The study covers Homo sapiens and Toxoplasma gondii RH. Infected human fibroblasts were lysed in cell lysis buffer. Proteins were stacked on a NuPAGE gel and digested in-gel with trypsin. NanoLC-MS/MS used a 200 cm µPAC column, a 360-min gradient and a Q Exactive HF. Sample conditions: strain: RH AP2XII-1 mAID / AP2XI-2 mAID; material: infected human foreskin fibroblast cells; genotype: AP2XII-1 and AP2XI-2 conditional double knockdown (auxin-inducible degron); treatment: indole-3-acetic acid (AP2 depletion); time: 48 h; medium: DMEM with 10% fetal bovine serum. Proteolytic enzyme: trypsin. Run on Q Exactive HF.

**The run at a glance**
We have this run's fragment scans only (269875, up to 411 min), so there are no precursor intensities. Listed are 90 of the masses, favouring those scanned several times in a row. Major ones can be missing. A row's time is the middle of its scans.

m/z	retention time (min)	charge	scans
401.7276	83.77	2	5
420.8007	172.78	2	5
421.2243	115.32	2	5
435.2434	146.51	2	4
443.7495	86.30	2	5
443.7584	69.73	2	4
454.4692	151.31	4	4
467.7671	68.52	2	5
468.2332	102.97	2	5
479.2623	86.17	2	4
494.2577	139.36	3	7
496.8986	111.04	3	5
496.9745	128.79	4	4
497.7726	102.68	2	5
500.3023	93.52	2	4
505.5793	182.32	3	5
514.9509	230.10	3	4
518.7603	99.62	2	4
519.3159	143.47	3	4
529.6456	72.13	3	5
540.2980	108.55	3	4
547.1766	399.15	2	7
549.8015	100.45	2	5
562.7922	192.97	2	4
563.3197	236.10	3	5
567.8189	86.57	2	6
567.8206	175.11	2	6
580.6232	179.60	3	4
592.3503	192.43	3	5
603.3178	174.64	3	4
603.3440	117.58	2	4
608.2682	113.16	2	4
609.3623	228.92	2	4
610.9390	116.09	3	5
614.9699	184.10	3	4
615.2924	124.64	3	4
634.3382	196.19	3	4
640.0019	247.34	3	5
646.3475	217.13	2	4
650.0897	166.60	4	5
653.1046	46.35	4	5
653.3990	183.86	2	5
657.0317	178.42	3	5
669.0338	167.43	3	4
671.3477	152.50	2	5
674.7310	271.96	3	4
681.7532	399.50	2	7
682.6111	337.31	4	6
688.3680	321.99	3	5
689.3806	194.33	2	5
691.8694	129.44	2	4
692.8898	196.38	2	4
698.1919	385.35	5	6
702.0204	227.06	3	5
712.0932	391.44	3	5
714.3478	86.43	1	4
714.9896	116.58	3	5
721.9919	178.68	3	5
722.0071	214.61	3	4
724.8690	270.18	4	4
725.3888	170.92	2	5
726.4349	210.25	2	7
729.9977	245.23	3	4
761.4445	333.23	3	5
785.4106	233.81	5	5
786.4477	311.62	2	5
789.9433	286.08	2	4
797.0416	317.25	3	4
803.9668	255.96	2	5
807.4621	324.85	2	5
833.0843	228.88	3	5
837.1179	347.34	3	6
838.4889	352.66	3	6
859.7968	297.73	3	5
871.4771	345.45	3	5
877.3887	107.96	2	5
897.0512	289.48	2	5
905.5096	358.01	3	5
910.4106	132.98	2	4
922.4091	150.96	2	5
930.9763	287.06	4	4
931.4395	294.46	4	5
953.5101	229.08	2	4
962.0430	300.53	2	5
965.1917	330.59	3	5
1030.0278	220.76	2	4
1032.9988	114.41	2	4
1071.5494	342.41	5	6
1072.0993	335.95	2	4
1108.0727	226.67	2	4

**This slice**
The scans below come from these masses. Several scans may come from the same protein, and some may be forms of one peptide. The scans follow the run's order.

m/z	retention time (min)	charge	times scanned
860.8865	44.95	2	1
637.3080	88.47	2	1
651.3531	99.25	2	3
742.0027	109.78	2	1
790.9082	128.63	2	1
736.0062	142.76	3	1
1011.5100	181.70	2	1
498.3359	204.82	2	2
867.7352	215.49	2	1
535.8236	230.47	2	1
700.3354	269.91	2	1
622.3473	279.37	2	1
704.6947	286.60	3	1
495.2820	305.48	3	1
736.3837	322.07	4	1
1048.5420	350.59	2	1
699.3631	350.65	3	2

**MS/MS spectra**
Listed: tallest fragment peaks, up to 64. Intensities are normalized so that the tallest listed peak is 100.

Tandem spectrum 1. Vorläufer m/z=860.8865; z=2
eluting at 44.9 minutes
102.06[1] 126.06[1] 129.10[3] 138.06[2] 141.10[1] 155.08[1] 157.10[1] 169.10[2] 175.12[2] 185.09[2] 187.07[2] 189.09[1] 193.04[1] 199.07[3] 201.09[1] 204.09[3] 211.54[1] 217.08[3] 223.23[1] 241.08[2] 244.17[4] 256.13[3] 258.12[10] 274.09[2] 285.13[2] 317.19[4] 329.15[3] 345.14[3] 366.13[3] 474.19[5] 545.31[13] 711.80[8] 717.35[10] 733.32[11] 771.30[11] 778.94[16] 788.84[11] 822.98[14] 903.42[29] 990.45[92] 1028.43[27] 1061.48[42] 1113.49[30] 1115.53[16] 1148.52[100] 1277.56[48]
Best match: VSEQESASGEGDVEAAR (prob. 99%)
Source protein: Proteasome activator Blm10 mid region domain-containing protein (BN1205_102980, B9QJE8, Toxoplasma gondii)
Fragment annotation:
102.06[1](immonium E) 126.06[1](?) 129.10[3](?) 138.06[2](?) 141.10[1](?) 155.08[1](?) 157.10[1](?) 169.10[2](b2-H2O) 175.12[2](y1) 185.09[2](?) 187.07[2](internal GE) 189.09[1](internal SE-CO) 193.04[1](?) 199.07[3](internal SE-H2O) 201.09[1](internal EA) 204.09[3](?) 211.54[1](?) 217.08[3](internal SE) 223.23[1](?) 241.08[2](?) 244.17[4](?) 256.13[3](?) 258.12[10](?) 274.09[2](?) 285.13[2](?) 317.19[4](y3) 329.15[3](?) 345.14[3](internal SEQ) 366.13[3](?) 474.19[5](?) 545.31[13](?) 711.80[8](?) 717.35[10](y7) 733.32[11](?) 771.30[11](?) 778.94[16](?) 788.84[11](?) 822.98[14](?) 903.42[29](y9) 990.45[92](y10) 1028.43[27](?) 1061.48[42](y11) 1113.49[30](?) 1115.53[16](?) 1148.52[100](y12) 1277.56[48](y13)

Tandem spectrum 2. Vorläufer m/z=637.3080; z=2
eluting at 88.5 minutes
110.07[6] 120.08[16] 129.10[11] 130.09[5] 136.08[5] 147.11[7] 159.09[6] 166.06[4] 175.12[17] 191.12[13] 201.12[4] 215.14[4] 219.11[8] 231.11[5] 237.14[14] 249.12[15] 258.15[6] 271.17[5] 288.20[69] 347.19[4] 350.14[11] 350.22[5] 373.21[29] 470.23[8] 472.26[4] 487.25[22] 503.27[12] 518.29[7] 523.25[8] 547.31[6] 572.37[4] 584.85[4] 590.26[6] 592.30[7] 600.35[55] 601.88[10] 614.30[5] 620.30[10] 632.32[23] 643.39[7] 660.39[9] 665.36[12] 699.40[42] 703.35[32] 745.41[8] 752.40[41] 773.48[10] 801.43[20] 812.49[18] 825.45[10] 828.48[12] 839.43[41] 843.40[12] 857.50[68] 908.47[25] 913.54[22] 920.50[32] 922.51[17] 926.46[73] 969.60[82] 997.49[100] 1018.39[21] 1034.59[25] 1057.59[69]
Best match: EFASSSFELTR (prob. 99%)
Source protein: Proteasome activator Blm10 mid region domain-containing protein (BN1205_102980, B9QJE8, Toxoplasma gondii)
Fragment annotation:
110.07[6](?) 120.08[16](immonium F) 129.10[11](?) 130.09[5](?) 136.08[5](?) 147.11[7](?) 159.09[6](?) 166.06[4](?) 175.12[17](y1) 191.12[13](?) 201.12[4](?) 215.14[4](?) 219.11[8](?) 231.11[5](?) 237.14[14](?) 249.12[15](a2) 258.15[6](?) 271.17[5](?) 288.20[69](?) 347.19[4](?) 350.14[11](?) 350.22[5](?) 373.21[29](?) 470.23[8](?) 472.26[4](?) 487.25[22](?) 503.27[12](?) 518.29[7](y4) 523.25[8](?) 547.31[6](?) 572.37[4](?) 584.85[4](?) 590.26[6](?) 592.30[7](?) 600.35[55](?) 601.88[10](?) 614.30[5](?) 620.30[10](?) 632.32[23](?) 643.39[7](?) 660.39[9](?) 665.36[12](y5) 699.40[42](?) 703.35[32](?) 745.41[8](?) 752.40[41](y6) 773.48[10](?) 801.43[20](?) 812.49[18](?) 825.45[10](?) 828.48[12](?) 839.43[41](y7) 843.40[12](?) 857.50[68](?) 908.47[25](?) 913.54[22](?) 920.50[32](?) 922.51[17](?) 926.46[73](y8) 969.60[82](?) 997.49[100](y9) 1018.39[21](?) 1034.59[25](?) 1057.59[69](?)

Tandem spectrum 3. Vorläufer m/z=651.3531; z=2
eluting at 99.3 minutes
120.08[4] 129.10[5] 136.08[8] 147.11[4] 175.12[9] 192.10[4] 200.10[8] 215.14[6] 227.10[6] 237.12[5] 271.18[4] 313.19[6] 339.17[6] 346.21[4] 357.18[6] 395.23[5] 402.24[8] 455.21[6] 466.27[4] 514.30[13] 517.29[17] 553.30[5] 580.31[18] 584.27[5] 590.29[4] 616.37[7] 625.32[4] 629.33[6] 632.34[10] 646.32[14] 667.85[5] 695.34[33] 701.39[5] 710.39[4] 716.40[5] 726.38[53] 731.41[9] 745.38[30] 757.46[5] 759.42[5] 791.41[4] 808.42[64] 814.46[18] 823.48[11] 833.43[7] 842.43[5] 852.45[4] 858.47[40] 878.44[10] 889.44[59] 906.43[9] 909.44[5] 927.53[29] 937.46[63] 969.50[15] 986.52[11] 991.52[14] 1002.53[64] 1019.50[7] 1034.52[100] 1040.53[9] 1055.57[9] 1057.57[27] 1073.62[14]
Best match: GAAVLYPDELPR selected as M+1 (prob. 99%)
Source protein: Proteasome activator Blm10 mid region domain-containing protein (BN1205_102980, B9QJE8, Toxoplasma gondii)
Fragment annotation:
120.08[4](?) 129.10[5](?) 136.08[8](immonium Y) 147.11[4](?) 175.12[9](y1) 192.10[4](?) 200.10[8](b3) 215.14[6](?) 227.10[6](?) 237.12[5](?) 271.18[4](?) 313.19[6](?) 339.17[6](?) 346.21[4](?) 357.18[6](?) 395.23[5](?) 402.24[8](?) 455.21[6](internal PDEL) 466.27[4](?) 514.30[13](y4) 517.29[17](?) 553.30[5](?) 580.31[18](?) 584.27[5](?) 590.29[4](?) 616.37[7](?) 625.32[4](?) 629.33[6](y5) 632.34[10](?) 646.32[14](?) 667.85[5](?) 695.34[33](?) 701.39[5](?) 710.39[4](?) 716.40[5](?) 726.38[53](y6) 731.41[9](?) 745.38[30](?) 757.46[5](?) 759.42[5](?) 791.41[4](?) 808.42[64](?) 814.46[18](?) 823.48[11](?) 833.43[7](?) 842.43[5](?) 852.45[4](?) 858.47[40](?) 878.44[10](?) 889.44[59](y7) 906.43[9](?) 909.44[5](?) 927.53[29](?) 937.46[63](?) 969.50[15](?) 986.52[11](?) 991.52[14](?) 1002.53[64](y8) 1019.50[7](?) 1034.52[100](?) 1040.53[9](?) 1055.57[9](?) 1057.57[27](?) 1073.62[14](?)

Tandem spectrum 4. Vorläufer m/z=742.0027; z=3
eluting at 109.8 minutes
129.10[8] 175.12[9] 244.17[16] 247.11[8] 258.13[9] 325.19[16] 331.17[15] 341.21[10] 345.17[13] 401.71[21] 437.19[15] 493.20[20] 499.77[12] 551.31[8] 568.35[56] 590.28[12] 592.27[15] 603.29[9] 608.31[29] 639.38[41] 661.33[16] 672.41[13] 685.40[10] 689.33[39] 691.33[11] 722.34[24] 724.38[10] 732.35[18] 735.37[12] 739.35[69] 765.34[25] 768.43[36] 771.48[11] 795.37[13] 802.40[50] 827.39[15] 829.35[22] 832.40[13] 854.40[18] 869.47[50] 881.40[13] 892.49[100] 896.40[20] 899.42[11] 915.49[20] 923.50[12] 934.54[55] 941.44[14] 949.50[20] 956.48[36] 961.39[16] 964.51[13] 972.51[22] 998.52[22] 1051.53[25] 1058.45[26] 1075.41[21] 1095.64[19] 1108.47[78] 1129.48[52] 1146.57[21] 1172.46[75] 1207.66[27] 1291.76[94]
Best match: TAHQLGMPLTPDMYEDM(ox)QK selected as M+2 (prob. 70%)
Source protein: Transmembrane protein (BN1205_094880, B6KAE7, Toxoplasma gondii), if the peptide is right
Fragment annotation:
129.10[8](y1-H2O) 175.12[9](?) 244.17[16](?) 247.11[8](?) 258.13[9](?) 325.19[16](?) 331.17[15](?) 341.21[10](?) 345.17[13](?) 401.71[21](?) 437.19[15](?) 493.20[20](?) 499.77[12](?) 551.31[8](?) 568.35[56](?) 590.28[12](?) 592.27[15](?) 603.29[9](?) 608.31[29](b6) 639.38[41](?) 661.33[16](?) 672.41[13](?) 685.40[10](?) 689.33[39](?) 691.33[11](?) 722.34[24](?) 724.38[10](?) 732.35[18](?) 735.37[12](?) 739.35[69](b7) 765.34[25](?) 768.43[36](?) 771.48[11](?) 795.37[13](?) 802.40[50](?) 827.39[15](?) 829.35[22](y6) 832.40[13](?) 854.40[18](?) 869.47[50](?) 881.40[13](?) 892.49[100](?) 896.40[20](?) 899.42[11](?) 915.49[20](?) 923.50[12](?) 934.54[55](?) 941.44[14](?) 949.50[20](b9) 956.48[36](?) 961.39[16](?) 964.51[13](?) 972.51[22](?) 998.52[22](?) 1051.53[25](?) 1058.45[26](?) 1075.41[21](y8) 1095.64[19](?) 1108.47[78](?) 1129.48[52](?) 1146.57[21](?) 1172.46[75](y9) 1207.66[27](?) 1291.76[94](?)

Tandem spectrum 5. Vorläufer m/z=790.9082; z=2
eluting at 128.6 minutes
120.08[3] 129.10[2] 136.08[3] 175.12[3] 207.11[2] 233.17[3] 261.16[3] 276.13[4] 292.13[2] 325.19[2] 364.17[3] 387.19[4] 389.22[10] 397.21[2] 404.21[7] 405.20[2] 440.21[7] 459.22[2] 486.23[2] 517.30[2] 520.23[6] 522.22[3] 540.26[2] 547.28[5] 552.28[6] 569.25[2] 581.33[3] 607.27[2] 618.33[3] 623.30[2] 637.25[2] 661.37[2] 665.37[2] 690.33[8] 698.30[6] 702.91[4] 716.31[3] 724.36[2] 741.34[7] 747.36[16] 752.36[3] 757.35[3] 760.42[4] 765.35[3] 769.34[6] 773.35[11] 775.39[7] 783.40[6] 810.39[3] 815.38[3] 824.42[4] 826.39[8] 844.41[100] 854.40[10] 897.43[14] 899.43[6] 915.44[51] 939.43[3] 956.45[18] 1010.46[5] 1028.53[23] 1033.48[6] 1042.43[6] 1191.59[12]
Best match: LFQYIAPGGLDEEK selected as M+1 (prob. 99%)
Source protein: Transmembrane protein (BN1205_094880, B6KAE7, Toxoplasma gondii)
Fragment annotation:
120.08[3](immonium F) 129.10[2](y1-H2O) 136.08[3](immonium Y) 175.12[3](?) 207.11[2](?) 233.17[3](a2) 261.16[3](b2) 276.13[4](internal FQ) 292.13[2](internal QY) 325.19[2](internal PGGL) 364.17[3](?) 387.19[4](y3-H2O) 389.22[10](b3) 397.21[2](?) 404.21[7](?) 405.20[2](y3) 440.21[7](internal PGGLD) 459.22[2](?) 486.23[2](?) 517.30[2](?) 520.23[6](y4) 522.22[3](?) 540.26[2](?) 547.28[5](?) 552.28[6](b4) 569.25[2](internal PGGLDE) 581.33[3](?) 607.27[2](?) 618.33[3](?) 623.30[2](?) 637.25[2](?) 661.37[2](?) 665.37[2](b5) 690.33[8](y6) 698.30[6](?) 702.91[4](?) 716.31[3](?) 724.36[2](?) 741.34[7](?) 747.36[16](y7) 752.36[3](?) 757.35[3](?) 760.42[4](?) 765.35[3](?) 769.34[6](?) 773.35[11](?) 775.39[7](?) 783.40[6](?) 810.39[3](?) 815.38[3](?) 824.42[4](?) 826.39[8](y8-H2O) 844.41[100](y8) 854.40[10](?) 897.43[14](y9-H2O) 899.43[6](?) 915.44[51](y9) 939.43[3](?) 956.45[18](?) 1010.46[5](?) 1028.53[23](y10) 1033.48[6](?) 1042.43[6](?) 1191.59[12](y11)

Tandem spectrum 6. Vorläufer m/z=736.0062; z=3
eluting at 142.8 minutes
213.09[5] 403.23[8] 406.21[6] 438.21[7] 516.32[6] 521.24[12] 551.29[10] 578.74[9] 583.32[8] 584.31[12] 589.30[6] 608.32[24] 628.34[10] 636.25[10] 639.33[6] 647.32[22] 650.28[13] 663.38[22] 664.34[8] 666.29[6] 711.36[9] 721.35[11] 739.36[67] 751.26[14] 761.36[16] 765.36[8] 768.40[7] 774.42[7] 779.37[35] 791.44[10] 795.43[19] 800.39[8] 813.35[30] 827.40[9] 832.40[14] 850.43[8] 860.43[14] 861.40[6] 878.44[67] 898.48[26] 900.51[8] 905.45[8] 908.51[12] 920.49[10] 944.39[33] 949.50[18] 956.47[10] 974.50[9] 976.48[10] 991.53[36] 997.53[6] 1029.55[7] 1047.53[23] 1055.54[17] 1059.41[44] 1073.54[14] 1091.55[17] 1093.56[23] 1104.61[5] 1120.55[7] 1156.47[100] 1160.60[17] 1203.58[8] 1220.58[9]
Best match: TAHQLGMPLTPDMYEDMQK (prob. 99%)
Source protein: Transmembrane protein (BN1205_094880, B6KAE7, Toxoplasma gondii)
Fragment annotation:
213.09[5](?) 403.23[8](?) 406.21[6](y3) 438.21[7](b4) 516.32[6](?) 521.24[12](y4) 551.29[10](b5) 578.74[9](y9^2+) 583.32[8](?) 584.31[12](?) 589.30[6](?) 608.32[24](b6) 628.34[10](?) 636.25[10](?) 639.33[6](?) 647.32[22](?) 650.28[13](y5) 663.38[22](?) 664.34[8](?) 666.29[6](?) 711.36[9](a7) 721.35[11](b7-H2O) 739.36[67](b7) 751.26[14](internal PDMYED) 761.36[16](?) 765.36[8](?) 768.40[7](?) 774.42[7](?) 779.37[35](?) 791.44[10](?) 795.43[19](?) 800.39[8](?) 813.35[30](y6) 827.40[9](?) 832.40[14](?) 850.43[8](?) 860.43[14](?) 861.40[6](?) 878.44[67](?) 898.48[26](?) 900.51[8](?) 905.45[8](?) 908.51[12](?) 920.49[10](?) 944.39[33](y7) 949.50[18](b9) 956.47[10](?) 974.50[9](?) 976.48[10](?) 991.53[36](?) 997.53[6](?) 1029.55[7](?) 1047.53[23](?) 1055.54[17](?) 1059.41[44](y8) 1073.54[14](?) 1091.55[17](?) 1093.56[23](?) 1104.61[5](?) 1120.55[7](?) 1156.47[100](y9) 1160.60[17](?) 1203.58[8](?) 1220.58[9](?)

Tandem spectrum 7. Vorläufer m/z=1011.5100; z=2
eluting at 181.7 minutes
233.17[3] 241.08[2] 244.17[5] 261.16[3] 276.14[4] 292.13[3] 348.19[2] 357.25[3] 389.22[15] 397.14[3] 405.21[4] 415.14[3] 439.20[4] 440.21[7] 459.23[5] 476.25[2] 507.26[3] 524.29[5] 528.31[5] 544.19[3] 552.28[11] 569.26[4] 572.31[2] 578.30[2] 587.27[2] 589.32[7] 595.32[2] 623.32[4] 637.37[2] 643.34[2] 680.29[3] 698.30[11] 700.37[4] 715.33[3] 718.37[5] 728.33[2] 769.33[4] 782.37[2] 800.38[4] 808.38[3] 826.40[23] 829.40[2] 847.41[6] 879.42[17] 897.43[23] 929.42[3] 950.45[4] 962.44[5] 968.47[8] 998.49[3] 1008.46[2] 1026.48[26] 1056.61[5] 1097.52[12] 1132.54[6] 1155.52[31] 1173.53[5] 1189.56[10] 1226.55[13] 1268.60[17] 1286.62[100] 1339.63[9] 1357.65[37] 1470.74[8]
Best match: LFQYIAPGGLDEEKAEEL (prob. 99%)
Source protein: Transmembrane protein (BN1205_094880, B6KAE7, Toxoplasma gondii)
Fragment annotation:
233.17[3](a2) 241.08[2](?) 244.17[5](?) 261.16[3](b2) 276.14[4](internal FQ) 292.13[3](internal QY) 348.19[2](internal YIA) 357.25[3](?) 389.22[15](b3) 397.14[3](?) 405.21[4](internal QYI) 415.14[3](?) 439.20[4](internal FQY) 440.21[7](internal PGGLD) 459.23[5](?) 476.25[2](internal QYIA) 507.26[3](?) 524.29[5](a4) 528.31[5](?) 544.19[3](?) 552.28[11](b4) 569.26[4](internal PGGLDE) 572.31[2](?) 578.30[2](?) 587.27[2](?) 589.32[7](y5) 595.32[2](?) 623.32[4](?) 637.37[2](?) 643.34[2](?) 680.29[3](?) 698.30[11](?) 700.37[4](?) 715.33[3](?) 718.37[5](?) 728.33[2](?) 769.33[4](?) 782.37[2](?) 800.38[4](?) 808.38[3](?) 826.40[23](?) 829.40[2](y7-H2O) 847.41[6](y7) 879.42[17](?) 897.43[23](?) 929.42[3](?) 950.45[4](?) 962.44[5](y8) 968.47[8](?) 998.49[3](?) 1008.46[2](?) 1026.48[26](?) 1056.61[5](?) 1097.52[12](?) 1132.54[6](y10) 1155.52[31](?) 1173.53[5](?) 1189.56[10](y11) 1226.55[13](?) 1268.60[17](y12-H2O) 1286.62[100](y12) 1339.63[9](?) 1357.65[37](y13) 1470.74[8](y14)

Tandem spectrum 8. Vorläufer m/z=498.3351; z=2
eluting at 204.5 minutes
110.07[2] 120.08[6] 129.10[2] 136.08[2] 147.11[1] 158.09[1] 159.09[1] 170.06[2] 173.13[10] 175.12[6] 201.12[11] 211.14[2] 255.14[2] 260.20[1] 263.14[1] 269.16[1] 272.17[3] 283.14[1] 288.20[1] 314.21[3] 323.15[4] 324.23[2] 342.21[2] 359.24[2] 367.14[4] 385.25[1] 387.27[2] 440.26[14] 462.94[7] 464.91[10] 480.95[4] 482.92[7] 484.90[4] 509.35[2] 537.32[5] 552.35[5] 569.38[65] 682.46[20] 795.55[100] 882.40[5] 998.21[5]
Best match: TVLLPLLAR (prob. 98%)
Source protein: Proteasome activator Blm10 mid region domain-containing protein (BN1205_102980, B9QJE8, Toxoplasma gondii)
Fragment annotation:
110.07[2](?) 120.08[6](?) 129.10[2](?) 136.08[2](?) 147.11[1](?) 158.09[1](y1-NH3) 159.09[1](?) 170.06[2](?) 173.13[10](a2) 175.12[6](y1) 201.12[11](b2) 211.14[2](internal LP) 255.14[2](?) 260.20[1](?) 263.14[1](?) 269.16[1](?) 272.17[3](?) 283.14[1](?) 288.20[1](?) 314.21[3](b3) 323.15[4](?) 324.23[2](internal LLP) 342.21[2](y3-NH3) 359.24[2](y3) 367.14[4](?) 385.25[1](?) 387.27[2](?) 440.26[14](?) 462.94[7](?) 464.91[10](?) 480.95[4](?) 482.92[7](?) 484.90[4](?) 509.35[2](?) 537.32[5](?) 552.35[5](y5-NH3) 569.38[65](y5) 682.46[20](y6) 795.55[100](y7) 882.40[5](?) 998.21[5](?)

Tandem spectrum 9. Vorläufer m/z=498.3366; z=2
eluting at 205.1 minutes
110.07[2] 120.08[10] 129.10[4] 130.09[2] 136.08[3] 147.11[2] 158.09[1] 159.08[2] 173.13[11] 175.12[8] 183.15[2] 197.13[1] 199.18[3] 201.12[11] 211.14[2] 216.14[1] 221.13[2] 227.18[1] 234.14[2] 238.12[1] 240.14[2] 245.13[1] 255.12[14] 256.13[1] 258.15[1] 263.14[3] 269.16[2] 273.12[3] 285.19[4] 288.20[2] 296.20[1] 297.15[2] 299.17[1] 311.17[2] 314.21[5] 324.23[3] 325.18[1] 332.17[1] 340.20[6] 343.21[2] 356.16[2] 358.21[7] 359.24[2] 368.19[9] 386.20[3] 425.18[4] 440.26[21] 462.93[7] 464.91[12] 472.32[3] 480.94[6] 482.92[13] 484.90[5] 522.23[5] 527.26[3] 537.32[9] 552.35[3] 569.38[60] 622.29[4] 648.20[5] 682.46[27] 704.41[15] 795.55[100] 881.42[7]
The same precursor as scan 8. Recurring here: scan 8's b2, b3, y1, y3, y5, y6 and y7.
Best match: TVLLPLLAR (prob. 99%)
Source protein: Proteasome activator Blm10 mid region domain-containing protein (BN1205_102980, B9QJE8, Toxoplasma gondii)
Fragment annotation:
110.07[2](?) 120.08[10](?) 129.10[4](?) 130.09[2](?) 136.08[3](?) 147.11[2](?) 158.09[1](y1-NH3) 159.08[2](?) 173.13[11](a2) 175.12[8](y1) 183.15[2](internal LP-CO) 197.13[1](?) 199.18[3](internal LL-CO) 201.12[11](b2) 211.14[2](internal LP) 216.14[1](?) 221.13[2](?) 227.18[1](internal LL) 234.14[2](?) 238.12[1](?) 240.14[2](?) 245.13[1](?) 255.12[14](?) 256.13[1](?) 258.15[1](?) 263.14[3](?) 269.16[2](?) 273.12[3](?) 285.19[4](y5^2+) 288.20[2](?) 296.20[1](b3-H2O) 297.15[2](?) 299.17[1](?) 311.17[2](?) 314.21[5](b3) 324.23[3](internal LLP) 325.18[1](?) 332.17[1](?) 340.20[6](?) 343.21[2](?) 356.16[2](?) 358.21[7](?) 359.24[2](y3) 368.19[9](?) 386.20[3](?) 425.18[4](?) 440.26[21](?) 462.93[7](?) 464.91[12](?) 472.32[3](y4) 480.94[6](?) 482.92[13](?) 484.90[5](?) 522.23[5](?) 527.26[3](?) 537.32[9](?) 552.35[3](y5-NH3) 569.38[60](y5) 622.29[4](?) 648.20[5](?) 682.46[27](y6) 704.41[15](?) 795.55[100](y7) 881.42[7](?)

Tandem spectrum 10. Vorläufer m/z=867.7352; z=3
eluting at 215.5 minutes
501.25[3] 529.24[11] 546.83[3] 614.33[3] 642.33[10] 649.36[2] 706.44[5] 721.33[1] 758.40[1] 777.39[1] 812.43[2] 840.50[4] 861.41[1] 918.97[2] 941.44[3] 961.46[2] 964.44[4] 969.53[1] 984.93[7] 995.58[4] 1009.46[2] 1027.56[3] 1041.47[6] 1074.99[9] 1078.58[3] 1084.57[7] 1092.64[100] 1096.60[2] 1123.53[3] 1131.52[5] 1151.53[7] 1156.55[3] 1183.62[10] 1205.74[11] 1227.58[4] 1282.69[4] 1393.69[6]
Best match: DAIGYLSC(cam)NSGVHAFSYLC(cam)DVPR (prob. 90%)
Source protein: Proteasome activator Blm10 mid region domain-containing protein (BN1205_102980, B9QJE8, Toxoplasma gondii)
Fragment annotation:
501.25[3](?) 529.24[11](?) 546.83[3](?) 614.33[3](?) 642.33[10](?) 649.36[2](?) 706.44[5](?) 721.33[1](?) 758.40[1](?) 777.39[1](?) 812.43[2](?) 840.50[4](?) 861.41[1](y15^2+) 918.97[2](?) 941.44[3](?) 961.46[2](?) 964.44[4](?) 969.53[1](?) 984.93[7](y17^2+) 995.58[4](?) 1009.46[2](y8) 1027.56[3](?) 1041.47[6](y18^2+) 1074.99[9](?) 1078.58[3](?) 1084.57[7](?) 1092.64[100](?) 1096.60[2](?) 1123.53[3](?) 1131.52[5](?) 1151.53[7](y20^2+) 1156.55[3](y9) 1183.62[10](?) 1205.74[11](?) 1227.58[4](y10) 1282.69[4](?) 1393.69[6](?)

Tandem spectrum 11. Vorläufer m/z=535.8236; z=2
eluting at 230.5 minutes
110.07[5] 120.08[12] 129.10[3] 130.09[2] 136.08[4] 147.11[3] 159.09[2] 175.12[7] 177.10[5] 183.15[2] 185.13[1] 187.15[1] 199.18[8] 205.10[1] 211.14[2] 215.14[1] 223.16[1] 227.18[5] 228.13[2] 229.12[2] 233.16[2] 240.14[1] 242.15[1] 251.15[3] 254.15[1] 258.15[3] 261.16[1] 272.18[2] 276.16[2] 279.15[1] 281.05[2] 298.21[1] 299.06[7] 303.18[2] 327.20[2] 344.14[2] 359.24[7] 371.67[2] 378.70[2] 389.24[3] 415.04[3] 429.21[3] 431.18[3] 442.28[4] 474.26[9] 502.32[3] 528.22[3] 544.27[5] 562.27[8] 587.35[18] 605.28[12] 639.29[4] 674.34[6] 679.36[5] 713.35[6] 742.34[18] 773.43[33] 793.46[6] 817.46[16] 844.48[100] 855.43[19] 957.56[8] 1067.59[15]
Best match: LLAWLDAIR (prob. 99%)
Source protein: Proteasome activator Blm10 mid region domain-containing protein (BN1205_102980, B9QJE8, Toxoplasma gondii)
Fragment annotation:
110.07[5](?) 120.08[12](?) 129.10[3](?) 130.09[2](?) 136.08[4](?) 147.11[3](?) 159.09[2](immonium W) 175.12[7](y1) 177.10[5](?) 183.15[2](?) 185.13[1](internal LA) 187.15[1](?) 199.18[8](a2) 205.10[1](?) 211.14[2](?) 215.14[1](?) 223.16[1](?) 227.18[5](b2) 228.13[2](?) 229.12[2](y4-NH3^2+) 233.16[2](?) 240.14[1](?) 242.15[1](?) 251.15[3](?) 254.15[1](?) 258.15[3](?) 261.16[1](?) 272.18[2](?) 276.16[2](?) 279.15[1](?) 281.05[2](?) 298.21[1](b3) 299.06[7](?) 303.18[2](?) 327.20[2](?) 344.14[2](?) 359.24[7](y3) 371.67[2](?) 378.70[2](y6-NH3^2+) 389.24[3](?) 415.04[3](?) 429.21[3](?) 431.18[3](?) 442.28[4](?) 474.26[9](?) 502.32[3](?) 528.22[3](?) 544.27[5](?) 562.27[8](?) 587.35[18](y5) 605.28[12](?) 639.29[4](?) 674.34[6](?) 679.36[5](?) 713.35[6](?) 742.34[18](?) 773.43[33](y6) 793.46[6](?) 817.46[16](?) 844.48[100](y7) 855.43[19](?) 957.56[8](y8) 1067.59[15](?)

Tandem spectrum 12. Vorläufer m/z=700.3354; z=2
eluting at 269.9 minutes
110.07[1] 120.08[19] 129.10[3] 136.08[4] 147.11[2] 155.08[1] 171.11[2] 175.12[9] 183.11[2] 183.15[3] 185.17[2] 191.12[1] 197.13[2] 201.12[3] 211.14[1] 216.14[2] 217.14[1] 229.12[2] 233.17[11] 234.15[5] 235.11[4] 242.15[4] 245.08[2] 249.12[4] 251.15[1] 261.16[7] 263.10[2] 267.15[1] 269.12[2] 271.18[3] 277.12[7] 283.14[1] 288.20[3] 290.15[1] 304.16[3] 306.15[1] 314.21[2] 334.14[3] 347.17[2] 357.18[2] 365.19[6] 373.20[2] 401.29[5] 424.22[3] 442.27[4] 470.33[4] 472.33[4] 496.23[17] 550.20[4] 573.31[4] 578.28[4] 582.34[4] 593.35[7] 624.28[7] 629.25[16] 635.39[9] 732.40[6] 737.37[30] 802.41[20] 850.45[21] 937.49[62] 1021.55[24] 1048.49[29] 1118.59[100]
Best match: ADFESLLQMMSK (prob. 99%)
Source protein: Transmembrane protein (BN1205_094880, B6KAE7, Toxoplasma gondii)
Fragment annotation:
110.07[1](?) 120.08[19](immonium F) 129.10[3](y1-H2O) 136.08[4](?) 147.11[2](y1) 155.08[1](?) 171.11[2](?) 175.12[9](?) 183.11[2](?) 183.15[3](?) 185.17[2](?) 191.12[1](?) 197.13[2](?) 201.12[3](?) 211.14[1](?) 216.14[2](y2-H2O) 217.14[1](?) 229.12[2](?) 233.17[11](?) 234.15[5](y2) 235.11[4](?) 242.15[4](?) 245.08[2](?) 249.12[4](?) 251.15[1](?) 261.16[7](?) 263.10[2](?) 267.15[1](?) 269.12[2](?) 271.18[3](?) 277.12[7](?) 283.14[1](?) 288.20[3](?) 290.15[1](?) 304.16[3](?) 306.15[1](?) 314.21[2](internal SLL) 334.14[3](b3) 347.17[2](y3-H2O) 357.18[2](?) 365.19[6](y3) 373.20[2](?) 401.29[5](?) 424.22[3](?) 442.27[4](internal SLLQ) 470.33[4](?) 472.33[4](?) 496.23[17](y4) 550.20[4](?) 573.31[4](?) 578.28[4](?) 582.34[4](?) 593.35[7](?) 624.28[7](y5) 629.25[16](?) 635.39[9](?) 732.40[6](?) 737.37[30](y6) 802.41[20](?) 850.45[21](y7) 937.49[62](y8) 1021.55[24](?) 1048.49[29](?) 1118.59[100](?)

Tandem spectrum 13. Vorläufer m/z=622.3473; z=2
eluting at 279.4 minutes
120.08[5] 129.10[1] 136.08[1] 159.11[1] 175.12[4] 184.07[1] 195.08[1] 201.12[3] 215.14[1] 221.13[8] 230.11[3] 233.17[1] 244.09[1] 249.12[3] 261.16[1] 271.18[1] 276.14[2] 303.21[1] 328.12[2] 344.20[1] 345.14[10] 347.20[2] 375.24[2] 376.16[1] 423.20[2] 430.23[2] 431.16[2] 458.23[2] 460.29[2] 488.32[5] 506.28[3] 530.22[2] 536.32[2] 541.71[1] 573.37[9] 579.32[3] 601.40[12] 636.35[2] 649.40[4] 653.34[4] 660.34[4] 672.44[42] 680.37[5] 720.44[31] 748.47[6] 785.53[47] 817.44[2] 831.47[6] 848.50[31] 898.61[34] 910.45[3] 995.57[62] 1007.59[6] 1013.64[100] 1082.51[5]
Best match: TFFQFLLATR (prob. 99%)
Source protein: Proteasome activator Blm10 mid region domain-containing protein (BN1205_102980, B9QJE8, Toxoplasma gondii)
Fragment annotation:
120.08[5](immonium F) 129.10[1](?) 136.08[1](?) 159.11[1](?) 175.12[4](y1) 184.07[1](?) 195.08[1](?) 201.12[3](?) 215.14[1](?) 221.13[8](a2) 230.11[3](?) 233.17[1](?) 244.09[1](?) 249.12[3](b2) 261.16[1](?) 271.18[1](?) 276.14[2](?) 303.21[1](?) 328.12[2](?) 344.20[1](?) 345.14[10](?) 347.20[2](y3) 375.24[2](?) 376.16[1](?) 423.20[2](internal FFQ) 430.23[2](?) 431.16[2](?) 458.23[2](?) 460.29[2](y4) 488.32[5](?) 506.28[3](?) 530.22[2](?) 536.32[2](?) 541.71[1](?) 573.37[9](y5) 579.32[3](?) 601.40[12](?) 636.35[2](?) 649.40[4](?) 653.34[4](?) 660.34[4](?) 672.44[42](?) 680.37[5](?) 720.44[31](y6) 748.47[6](?) 785.53[47](?) 817.44[2](?) 831.47[6](y7-NH3) 848.50[31](y7) 898.61[34](?) 910.45[3](?) 995.57[62](y8) 1007.59[6](?) 1013.64[100](?) 1082.51[5](?)
Apparently also in the isolation window: TQDLLALLSLR, charge 2, m/z 621.88; its peaks: b2 230.11, b3 345.14, y3 375.24, y4 488.32, y5 601.40, y6 672.44, y7 785.53, y8 898.61, y9 1013.64

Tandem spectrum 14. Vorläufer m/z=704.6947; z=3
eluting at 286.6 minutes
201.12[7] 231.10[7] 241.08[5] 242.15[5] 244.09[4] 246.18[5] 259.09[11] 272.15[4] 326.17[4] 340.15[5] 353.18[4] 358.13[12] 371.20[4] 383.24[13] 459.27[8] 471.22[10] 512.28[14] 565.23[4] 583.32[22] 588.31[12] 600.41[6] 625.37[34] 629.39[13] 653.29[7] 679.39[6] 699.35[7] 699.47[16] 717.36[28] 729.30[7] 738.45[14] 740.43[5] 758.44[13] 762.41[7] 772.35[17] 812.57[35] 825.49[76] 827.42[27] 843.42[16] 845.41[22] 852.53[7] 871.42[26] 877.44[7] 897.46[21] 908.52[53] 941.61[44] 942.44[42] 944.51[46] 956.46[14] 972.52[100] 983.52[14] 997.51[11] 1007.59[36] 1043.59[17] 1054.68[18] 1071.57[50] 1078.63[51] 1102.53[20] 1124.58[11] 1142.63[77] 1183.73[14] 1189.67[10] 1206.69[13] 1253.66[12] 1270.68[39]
Best match: EEINDQLQAVM(ox)SLLEHVK (prob. 99%)
Source protein: Transmembrane protein (BN1205_094880, B6KAE7, Toxoplasma gondii)
Fragment annotation:
201.12[7](?) 231.10[7](a2) 241.08[5](b2-H2O) 242.15[5](?) 244.09[4](?) 246.18[5](y2) 259.09[11](b2) 272.15[4](?) 326.17[4](?) 340.15[5](?) 353.18[4](?) 358.13[12](?) 371.20[4](?) 383.24[13](y3) 459.27[8](?) 471.22[10](?) 512.28[14](y4) 565.23[4](?) 583.32[22](?) 588.31[12](?) 600.41[6](?) 625.37[34](y5) 629.39[13](?) 653.29[7](?) 679.39[6](?) 699.35[7](?) 699.47[16](?) 717.36[28](?) 729.30[7](b6) 738.45[14](y6) 740.43[5](?) 758.44[13](?) 762.41[7](?) 772.35[17](?) 812.57[35](?) 825.49[76](y7) 827.42[27](?) 843.42[16](?) 845.41[22](?) 852.53[7](?) 871.42[26](?) 877.44[7](?) 897.46[21](?) 908.52[53](y8-CH4SO) 941.61[44](?) 942.44[42](?) 944.51[46](?) 956.46[14](?) 972.52[100](y8) 983.52[14](?) 997.51[11](?) 1007.59[36](y9-CH4SO) 1043.59[17](?) 1054.68[18](?) 1071.57[50](y9) 1078.63[51](y10-CH4SO) 1102.53[20](?) 1124.58[11](?) 1142.63[77](y10) 1183.73[14](?) 1189.67[10](?) 1206.69[13](y11-CH4SO) 1253.66[12](y11-NH3) 1270.68[39](y11)
Apparently also in the isolation window: TPMGIVLDALEQQEEGINR, charge 3, m/z 705.03; its peaks: y4 459.27, y5 588.31, y6 717.36, y7 845.41

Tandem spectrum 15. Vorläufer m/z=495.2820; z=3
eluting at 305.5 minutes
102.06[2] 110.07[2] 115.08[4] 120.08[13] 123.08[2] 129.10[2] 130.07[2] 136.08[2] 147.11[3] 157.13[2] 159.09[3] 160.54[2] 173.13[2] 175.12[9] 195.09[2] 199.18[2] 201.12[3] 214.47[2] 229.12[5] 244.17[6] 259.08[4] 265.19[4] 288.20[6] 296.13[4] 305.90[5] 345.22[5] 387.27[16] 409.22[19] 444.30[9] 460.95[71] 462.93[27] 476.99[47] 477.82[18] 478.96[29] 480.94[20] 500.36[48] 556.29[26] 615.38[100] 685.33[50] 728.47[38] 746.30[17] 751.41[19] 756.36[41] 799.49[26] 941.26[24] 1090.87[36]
Best match: HGTLFEALDLLVR (prob. 98%)
Source protein: Proteasome activator Blm10 mid region domain-containing protein (BN1205_102980, B9QJE8, Toxoplasma gondii)
Fragment annotation:
102.06[2](immonium E) 110.07[2](immonium H) 115.08[4](?) 120.08[13](immonium F) 123.08[2](?) 129.10[2](?) 130.07[2](?) 136.08[2](?) 147.11[3](?) 157.13[2](?) 159.09[3](?) 160.54[2](?) 173.13[2](?) 175.12[9](y1) 195.09[2](b2) 199.18[2](?) 201.12[3](internal LD-CO) 214.47[2](?) 229.12[5](internal LD) 244.17[6](?) 259.08[4](?) 265.19[4](?) 288.20[6](?) 296.13[4](b3) 305.90[5](?) 345.22[5](?) 387.27[16](y3) 409.22[19](b4) 444.30[9](?) 460.95[71](?) 462.93[27](?) 476.99[47](?) 477.82[18](?) 478.96[29](?) 480.94[20](?) 500.36[48](y4) 556.29[26](b5) 615.38[100](y5) 685.33[50](b6) 728.47[38](y6) 746.30[17](?) 751.41[19](?) 756.36[41](b7) 799.49[26](y7) 941.26[24](?) 1090.87[36](?)

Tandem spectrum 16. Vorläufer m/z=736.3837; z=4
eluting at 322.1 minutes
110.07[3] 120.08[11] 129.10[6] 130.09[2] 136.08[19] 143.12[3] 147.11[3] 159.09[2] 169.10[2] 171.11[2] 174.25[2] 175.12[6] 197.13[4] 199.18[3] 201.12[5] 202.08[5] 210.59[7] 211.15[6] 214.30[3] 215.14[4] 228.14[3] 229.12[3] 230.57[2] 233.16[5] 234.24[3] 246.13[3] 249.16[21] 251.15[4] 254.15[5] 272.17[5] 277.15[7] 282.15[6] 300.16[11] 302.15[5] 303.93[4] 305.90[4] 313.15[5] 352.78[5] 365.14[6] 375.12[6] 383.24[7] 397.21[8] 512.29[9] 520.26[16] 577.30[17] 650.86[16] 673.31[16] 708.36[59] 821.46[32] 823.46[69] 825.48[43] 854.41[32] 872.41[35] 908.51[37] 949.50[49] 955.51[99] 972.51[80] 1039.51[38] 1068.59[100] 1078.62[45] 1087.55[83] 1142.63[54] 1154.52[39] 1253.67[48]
Best match: IYSNVPREEINDQLQAVM(ox)SLLEHVK selected as M+1 (prob. 65%) / IYSNVPREEIN(deam)DQLQAVM(ox)SLLEHVK (prob. 15%)
Source protein: Transmembrane protein (BN1205_094880, B6KAE7, Toxoplasma gondii)
Fragment annotation (first sequence):
110.07[3](immonium H) 120.08[11](?) 129.10[6](y1-H2O) 130.09[2](y1-NH3) 136.08[19](immonium Y) 143.12[3](?) 147.11[3](y1) 159.09[2](?) 169.10[2](?) 171.11[2](?) 174.25[2](?) 175.12[6](?) 197.13[4](?) 199.18[3](?) 201.12[5](?) 202.08[5](?) 210.59[7](?) 211.15[6](?) 214.30[3](?) 215.14[4](?) 228.14[3](?) 229.12[3](?) 230.57[2](?) 233.16[5](?) 234.24[3](?) 246.13[3](?) 249.16[21](a2) 251.15[4](?) 254.15[5](?) 272.17[5](?) 277.15[7](b2) 282.15[6](?) 300.16[11](?) 302.15[5](?) 303.93[4](?) 305.90[4](?) 313.15[5](?) 352.78[5](?) 365.14[6](?) 375.12[6](?) 383.24[7](y3) 397.21[8](?) 512.29[9](y4) 520.26[16](?) 577.30[17](b5) 650.86[16](?) 673.31[16](?) 708.36[59](?) 821.46[32](?) 823.46[69](?) 825.48[43](y7) 854.41[32](?) 872.41[35](?) 908.51[37](?) 949.50[49](?) 955.51[99](y8-NH3) 972.51[80](y8) 1039.51[38](?) 1068.59[100](?) 1078.62[45](?) 1087.55[83](?) 1142.63[54](y10) 1154.52[39](?) 1253.67[48](y11-NH3)

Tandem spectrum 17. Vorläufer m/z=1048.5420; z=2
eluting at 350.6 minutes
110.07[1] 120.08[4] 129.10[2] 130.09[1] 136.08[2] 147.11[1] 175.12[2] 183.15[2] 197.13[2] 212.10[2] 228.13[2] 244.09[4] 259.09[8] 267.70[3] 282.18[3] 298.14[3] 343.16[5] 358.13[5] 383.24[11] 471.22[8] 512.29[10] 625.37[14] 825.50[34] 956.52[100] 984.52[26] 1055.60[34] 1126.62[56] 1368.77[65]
Compared with scan 14, this peptide measures about 15.99 Da lighter. Shared peaks include scan 14's b2, y3, y4, y5 and y7. Moved by the same mass: that scan's y8 to 956.52, y9 to 1055.60, y10 to 1126.62.
Best match: EEINDQLQAVMSLLEHVK (prob. 99%)
Source protein: Transmembrane protein (BN1205_094880, B6KAE7, Toxoplasma gondii)
Fragment annotation:
110.07[1](immonium H) 120.08[4](?) 129.10[2](y1-H2O) 130.09[1](y1-NH3) 136.08[2](?) 147.11[1](y1) 175.12[2](?) 183.15[2](?) 197.13[2](?) 212.10[2](?) 228.13[2](internal IN) 244.09[4](internal DQ) 259.09[8](b2) 267.70[3](?) 282.18[3](?) 298.14[3](?) 343.16[5](internal IND) 358.13[5](internal NDQ) 383.24[11](y3) 471.22[8](internal INDQ) 512.29[10](y4) 625.37[14](y5) 825.50[34](y7) 956.52[100](y8) 984.52[26](?) 1055.60[34](y9) 1126.62[56](y10) 1368.77[65](?)

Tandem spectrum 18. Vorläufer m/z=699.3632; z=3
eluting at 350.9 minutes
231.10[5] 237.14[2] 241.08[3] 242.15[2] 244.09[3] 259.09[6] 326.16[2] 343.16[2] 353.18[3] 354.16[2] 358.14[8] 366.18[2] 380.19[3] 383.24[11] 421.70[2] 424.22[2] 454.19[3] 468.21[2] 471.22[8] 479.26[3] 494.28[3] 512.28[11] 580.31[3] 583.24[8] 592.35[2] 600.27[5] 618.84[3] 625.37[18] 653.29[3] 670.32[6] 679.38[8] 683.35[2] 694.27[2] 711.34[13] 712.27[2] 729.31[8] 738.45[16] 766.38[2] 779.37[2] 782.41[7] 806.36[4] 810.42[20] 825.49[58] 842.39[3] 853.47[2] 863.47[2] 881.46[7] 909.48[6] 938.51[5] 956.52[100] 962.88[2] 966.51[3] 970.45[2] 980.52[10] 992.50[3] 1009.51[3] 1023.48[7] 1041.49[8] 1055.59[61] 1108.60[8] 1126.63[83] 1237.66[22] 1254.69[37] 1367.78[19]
The same neutral mass as scan 17, in a different charge state and at about the same time. Shared peaks include scan 17's b2, y3, y4, y5, y7, y8, y9 and y10.
Best match: EEINDQLQAVMSLLEHVK (prob. 99%)
Source protein: Transmembrane protein (BN1205_094880, B6KAE7, Toxoplasma gondii)
Fragment annotation:
231.10[5](a2) 237.14[2](internal HV) 241.08[3](b2-H2O) 242.15[2](internal QL) 244.09[3](internal DQ) 259.09[6](b2) 326.16[2](?) 343.16[2](internal IND) 353.18[3](?) 354.16[2](b3-H2O) 358.14[8](internal NDQ) 366.18[2](internal EHV) 380.19[3](internal LEH) 383.24[11](y3) 421.70[2](?) 424.22[2](?) 454.19[3](?) 468.21[2](b4-H2O) 471.22[8](internal INDQ) 479.26[3](internal LEHV) 494.28[3](y4-H2O) 512.28[11](y4) 580.31[3](?) 583.24[8](b5-H2O) 592.35[2](?) 600.27[5](?) 618.84[3](y11-H2O^2+) 625.37[18](y5) 653.29[3](?) 670.32[6](?) 679.38[8](?) 683.35[2](?) 694.27[2](?) 711.34[13](?) 712.27[2](b6-NH3) 729.31[8](b6) 738.45[16](y6) 766.38[2](?) 779.37[2](?) 782.41[7](?) 806.36[4](?) 810.42[20](?) 825.49[58](y7) 842.39[3](b7) 853.47[2](?) 863.47[2](?) 881.46[7](?) 909.48[6](?) 938.51[5](y8-H2O) 956.52[100](y8) 962.88[2](?) 966.51[3](?) 970.45[2](b8) 980.52[10](?) 992.50[3](?) 1009.51[3](?) 1023.48[7](b9-H2O) 1041.49[8](b9) 1055.59[61](y9) 1108.60[8](?) 1126.63[83](y10) 1237.66[22](y11-NH3) 1254.69[37](y11) 1367.78[19](y12)

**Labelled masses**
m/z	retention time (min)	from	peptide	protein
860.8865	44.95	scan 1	VSEQESASGEGDVEAAR	Proteasome activator Blm10 mid region domain-containing protein (B9QJE8)
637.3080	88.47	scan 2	EFASSSFELTR	Proteasome activator Blm10 mid region domain-containing protein (B9QJE8)
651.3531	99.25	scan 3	GAAVLYPDELPR selected as M+1	Proteasome activator Blm10 mid region domain-containing protein (B9QJE8)
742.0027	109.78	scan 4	TAHQLGMPLTPDMYEDM(ox)QK selected as M+2 (uncertain)	Transmembrane protein (B6KAE7), if the peptide is right
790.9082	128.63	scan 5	LFQYIAPGGLDEEK selected as M+1	Transmembrane protein (B6KAE7)
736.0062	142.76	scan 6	TAHQLGMPLTPDMYEDMQK	Transmembrane protein (B6KAE7)
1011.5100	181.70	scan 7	LFQYIAPGGLDEEKAEEL	Transmembrane protein (B6KAE7)
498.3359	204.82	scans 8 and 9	TVLLPLLAR	Proteasome activator Blm10 mid region domain-containing protein (B9QJE8)
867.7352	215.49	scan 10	DAIGYLSC(cam)NSGVHAFSYLC(cam)DVPR	Proteasome activator Blm10 mid region domain-containing protein (B9QJE8)
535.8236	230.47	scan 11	LLAWLDAIR	Proteasome activator Blm10 mid region domain-containing protein (B9QJE8)
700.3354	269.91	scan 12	ADFESLLQMMSK	Transmembrane protein (B6KAE7)
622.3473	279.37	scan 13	TFFQFLLATR	Proteasome activator Blm10 mid region domain-containing protein (B9QJE8)
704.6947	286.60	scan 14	EEINDQLQAVM(ox)SLLEHVK	Transmembrane protein (B6KAE7)
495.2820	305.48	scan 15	HGTLFEALDLLVR	Proteasome activator Blm10 mid region domain-containing protein (B9QJE8)
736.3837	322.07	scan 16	IYSNVPREEINDQLQAVM(ox)SLLEHVK selected as M+1 (uncertain)	Transmembrane protein (B6KAE7)
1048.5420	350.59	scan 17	EEINDQLQAVMSLLEHVK	Transmembrane protein (B6KAE7)
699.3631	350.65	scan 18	EEINDQLQAVMSLLEHVK	Transmembrane protein (B6KAE7)

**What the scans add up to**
- Scans 1, 2, 3, 8, 9, 10, 11, 13 and 15: 8 peptides of Proteasome activator Blm10 mid region domain-containing protein (BN1205_102980, B9QJE8, Toxoplasma gondii). These scans cover residues 503-515, 1468-1484, 1571-1582, 1764-1786, 2106-2114, 2287-2296, 2403-2411 and 2482-2492 of its 3150 residues.
- Scans 5, 6, 7, 12, 14, 16, 17 and 18: 6 peptides of Transmembrane protein (BN1205_094880, B6KAE7, Toxoplasma gondii). These scans cover residues 65-76, 138-162, 176-194 and 202-219 of its 219 residues. Scan 4 may belong here too.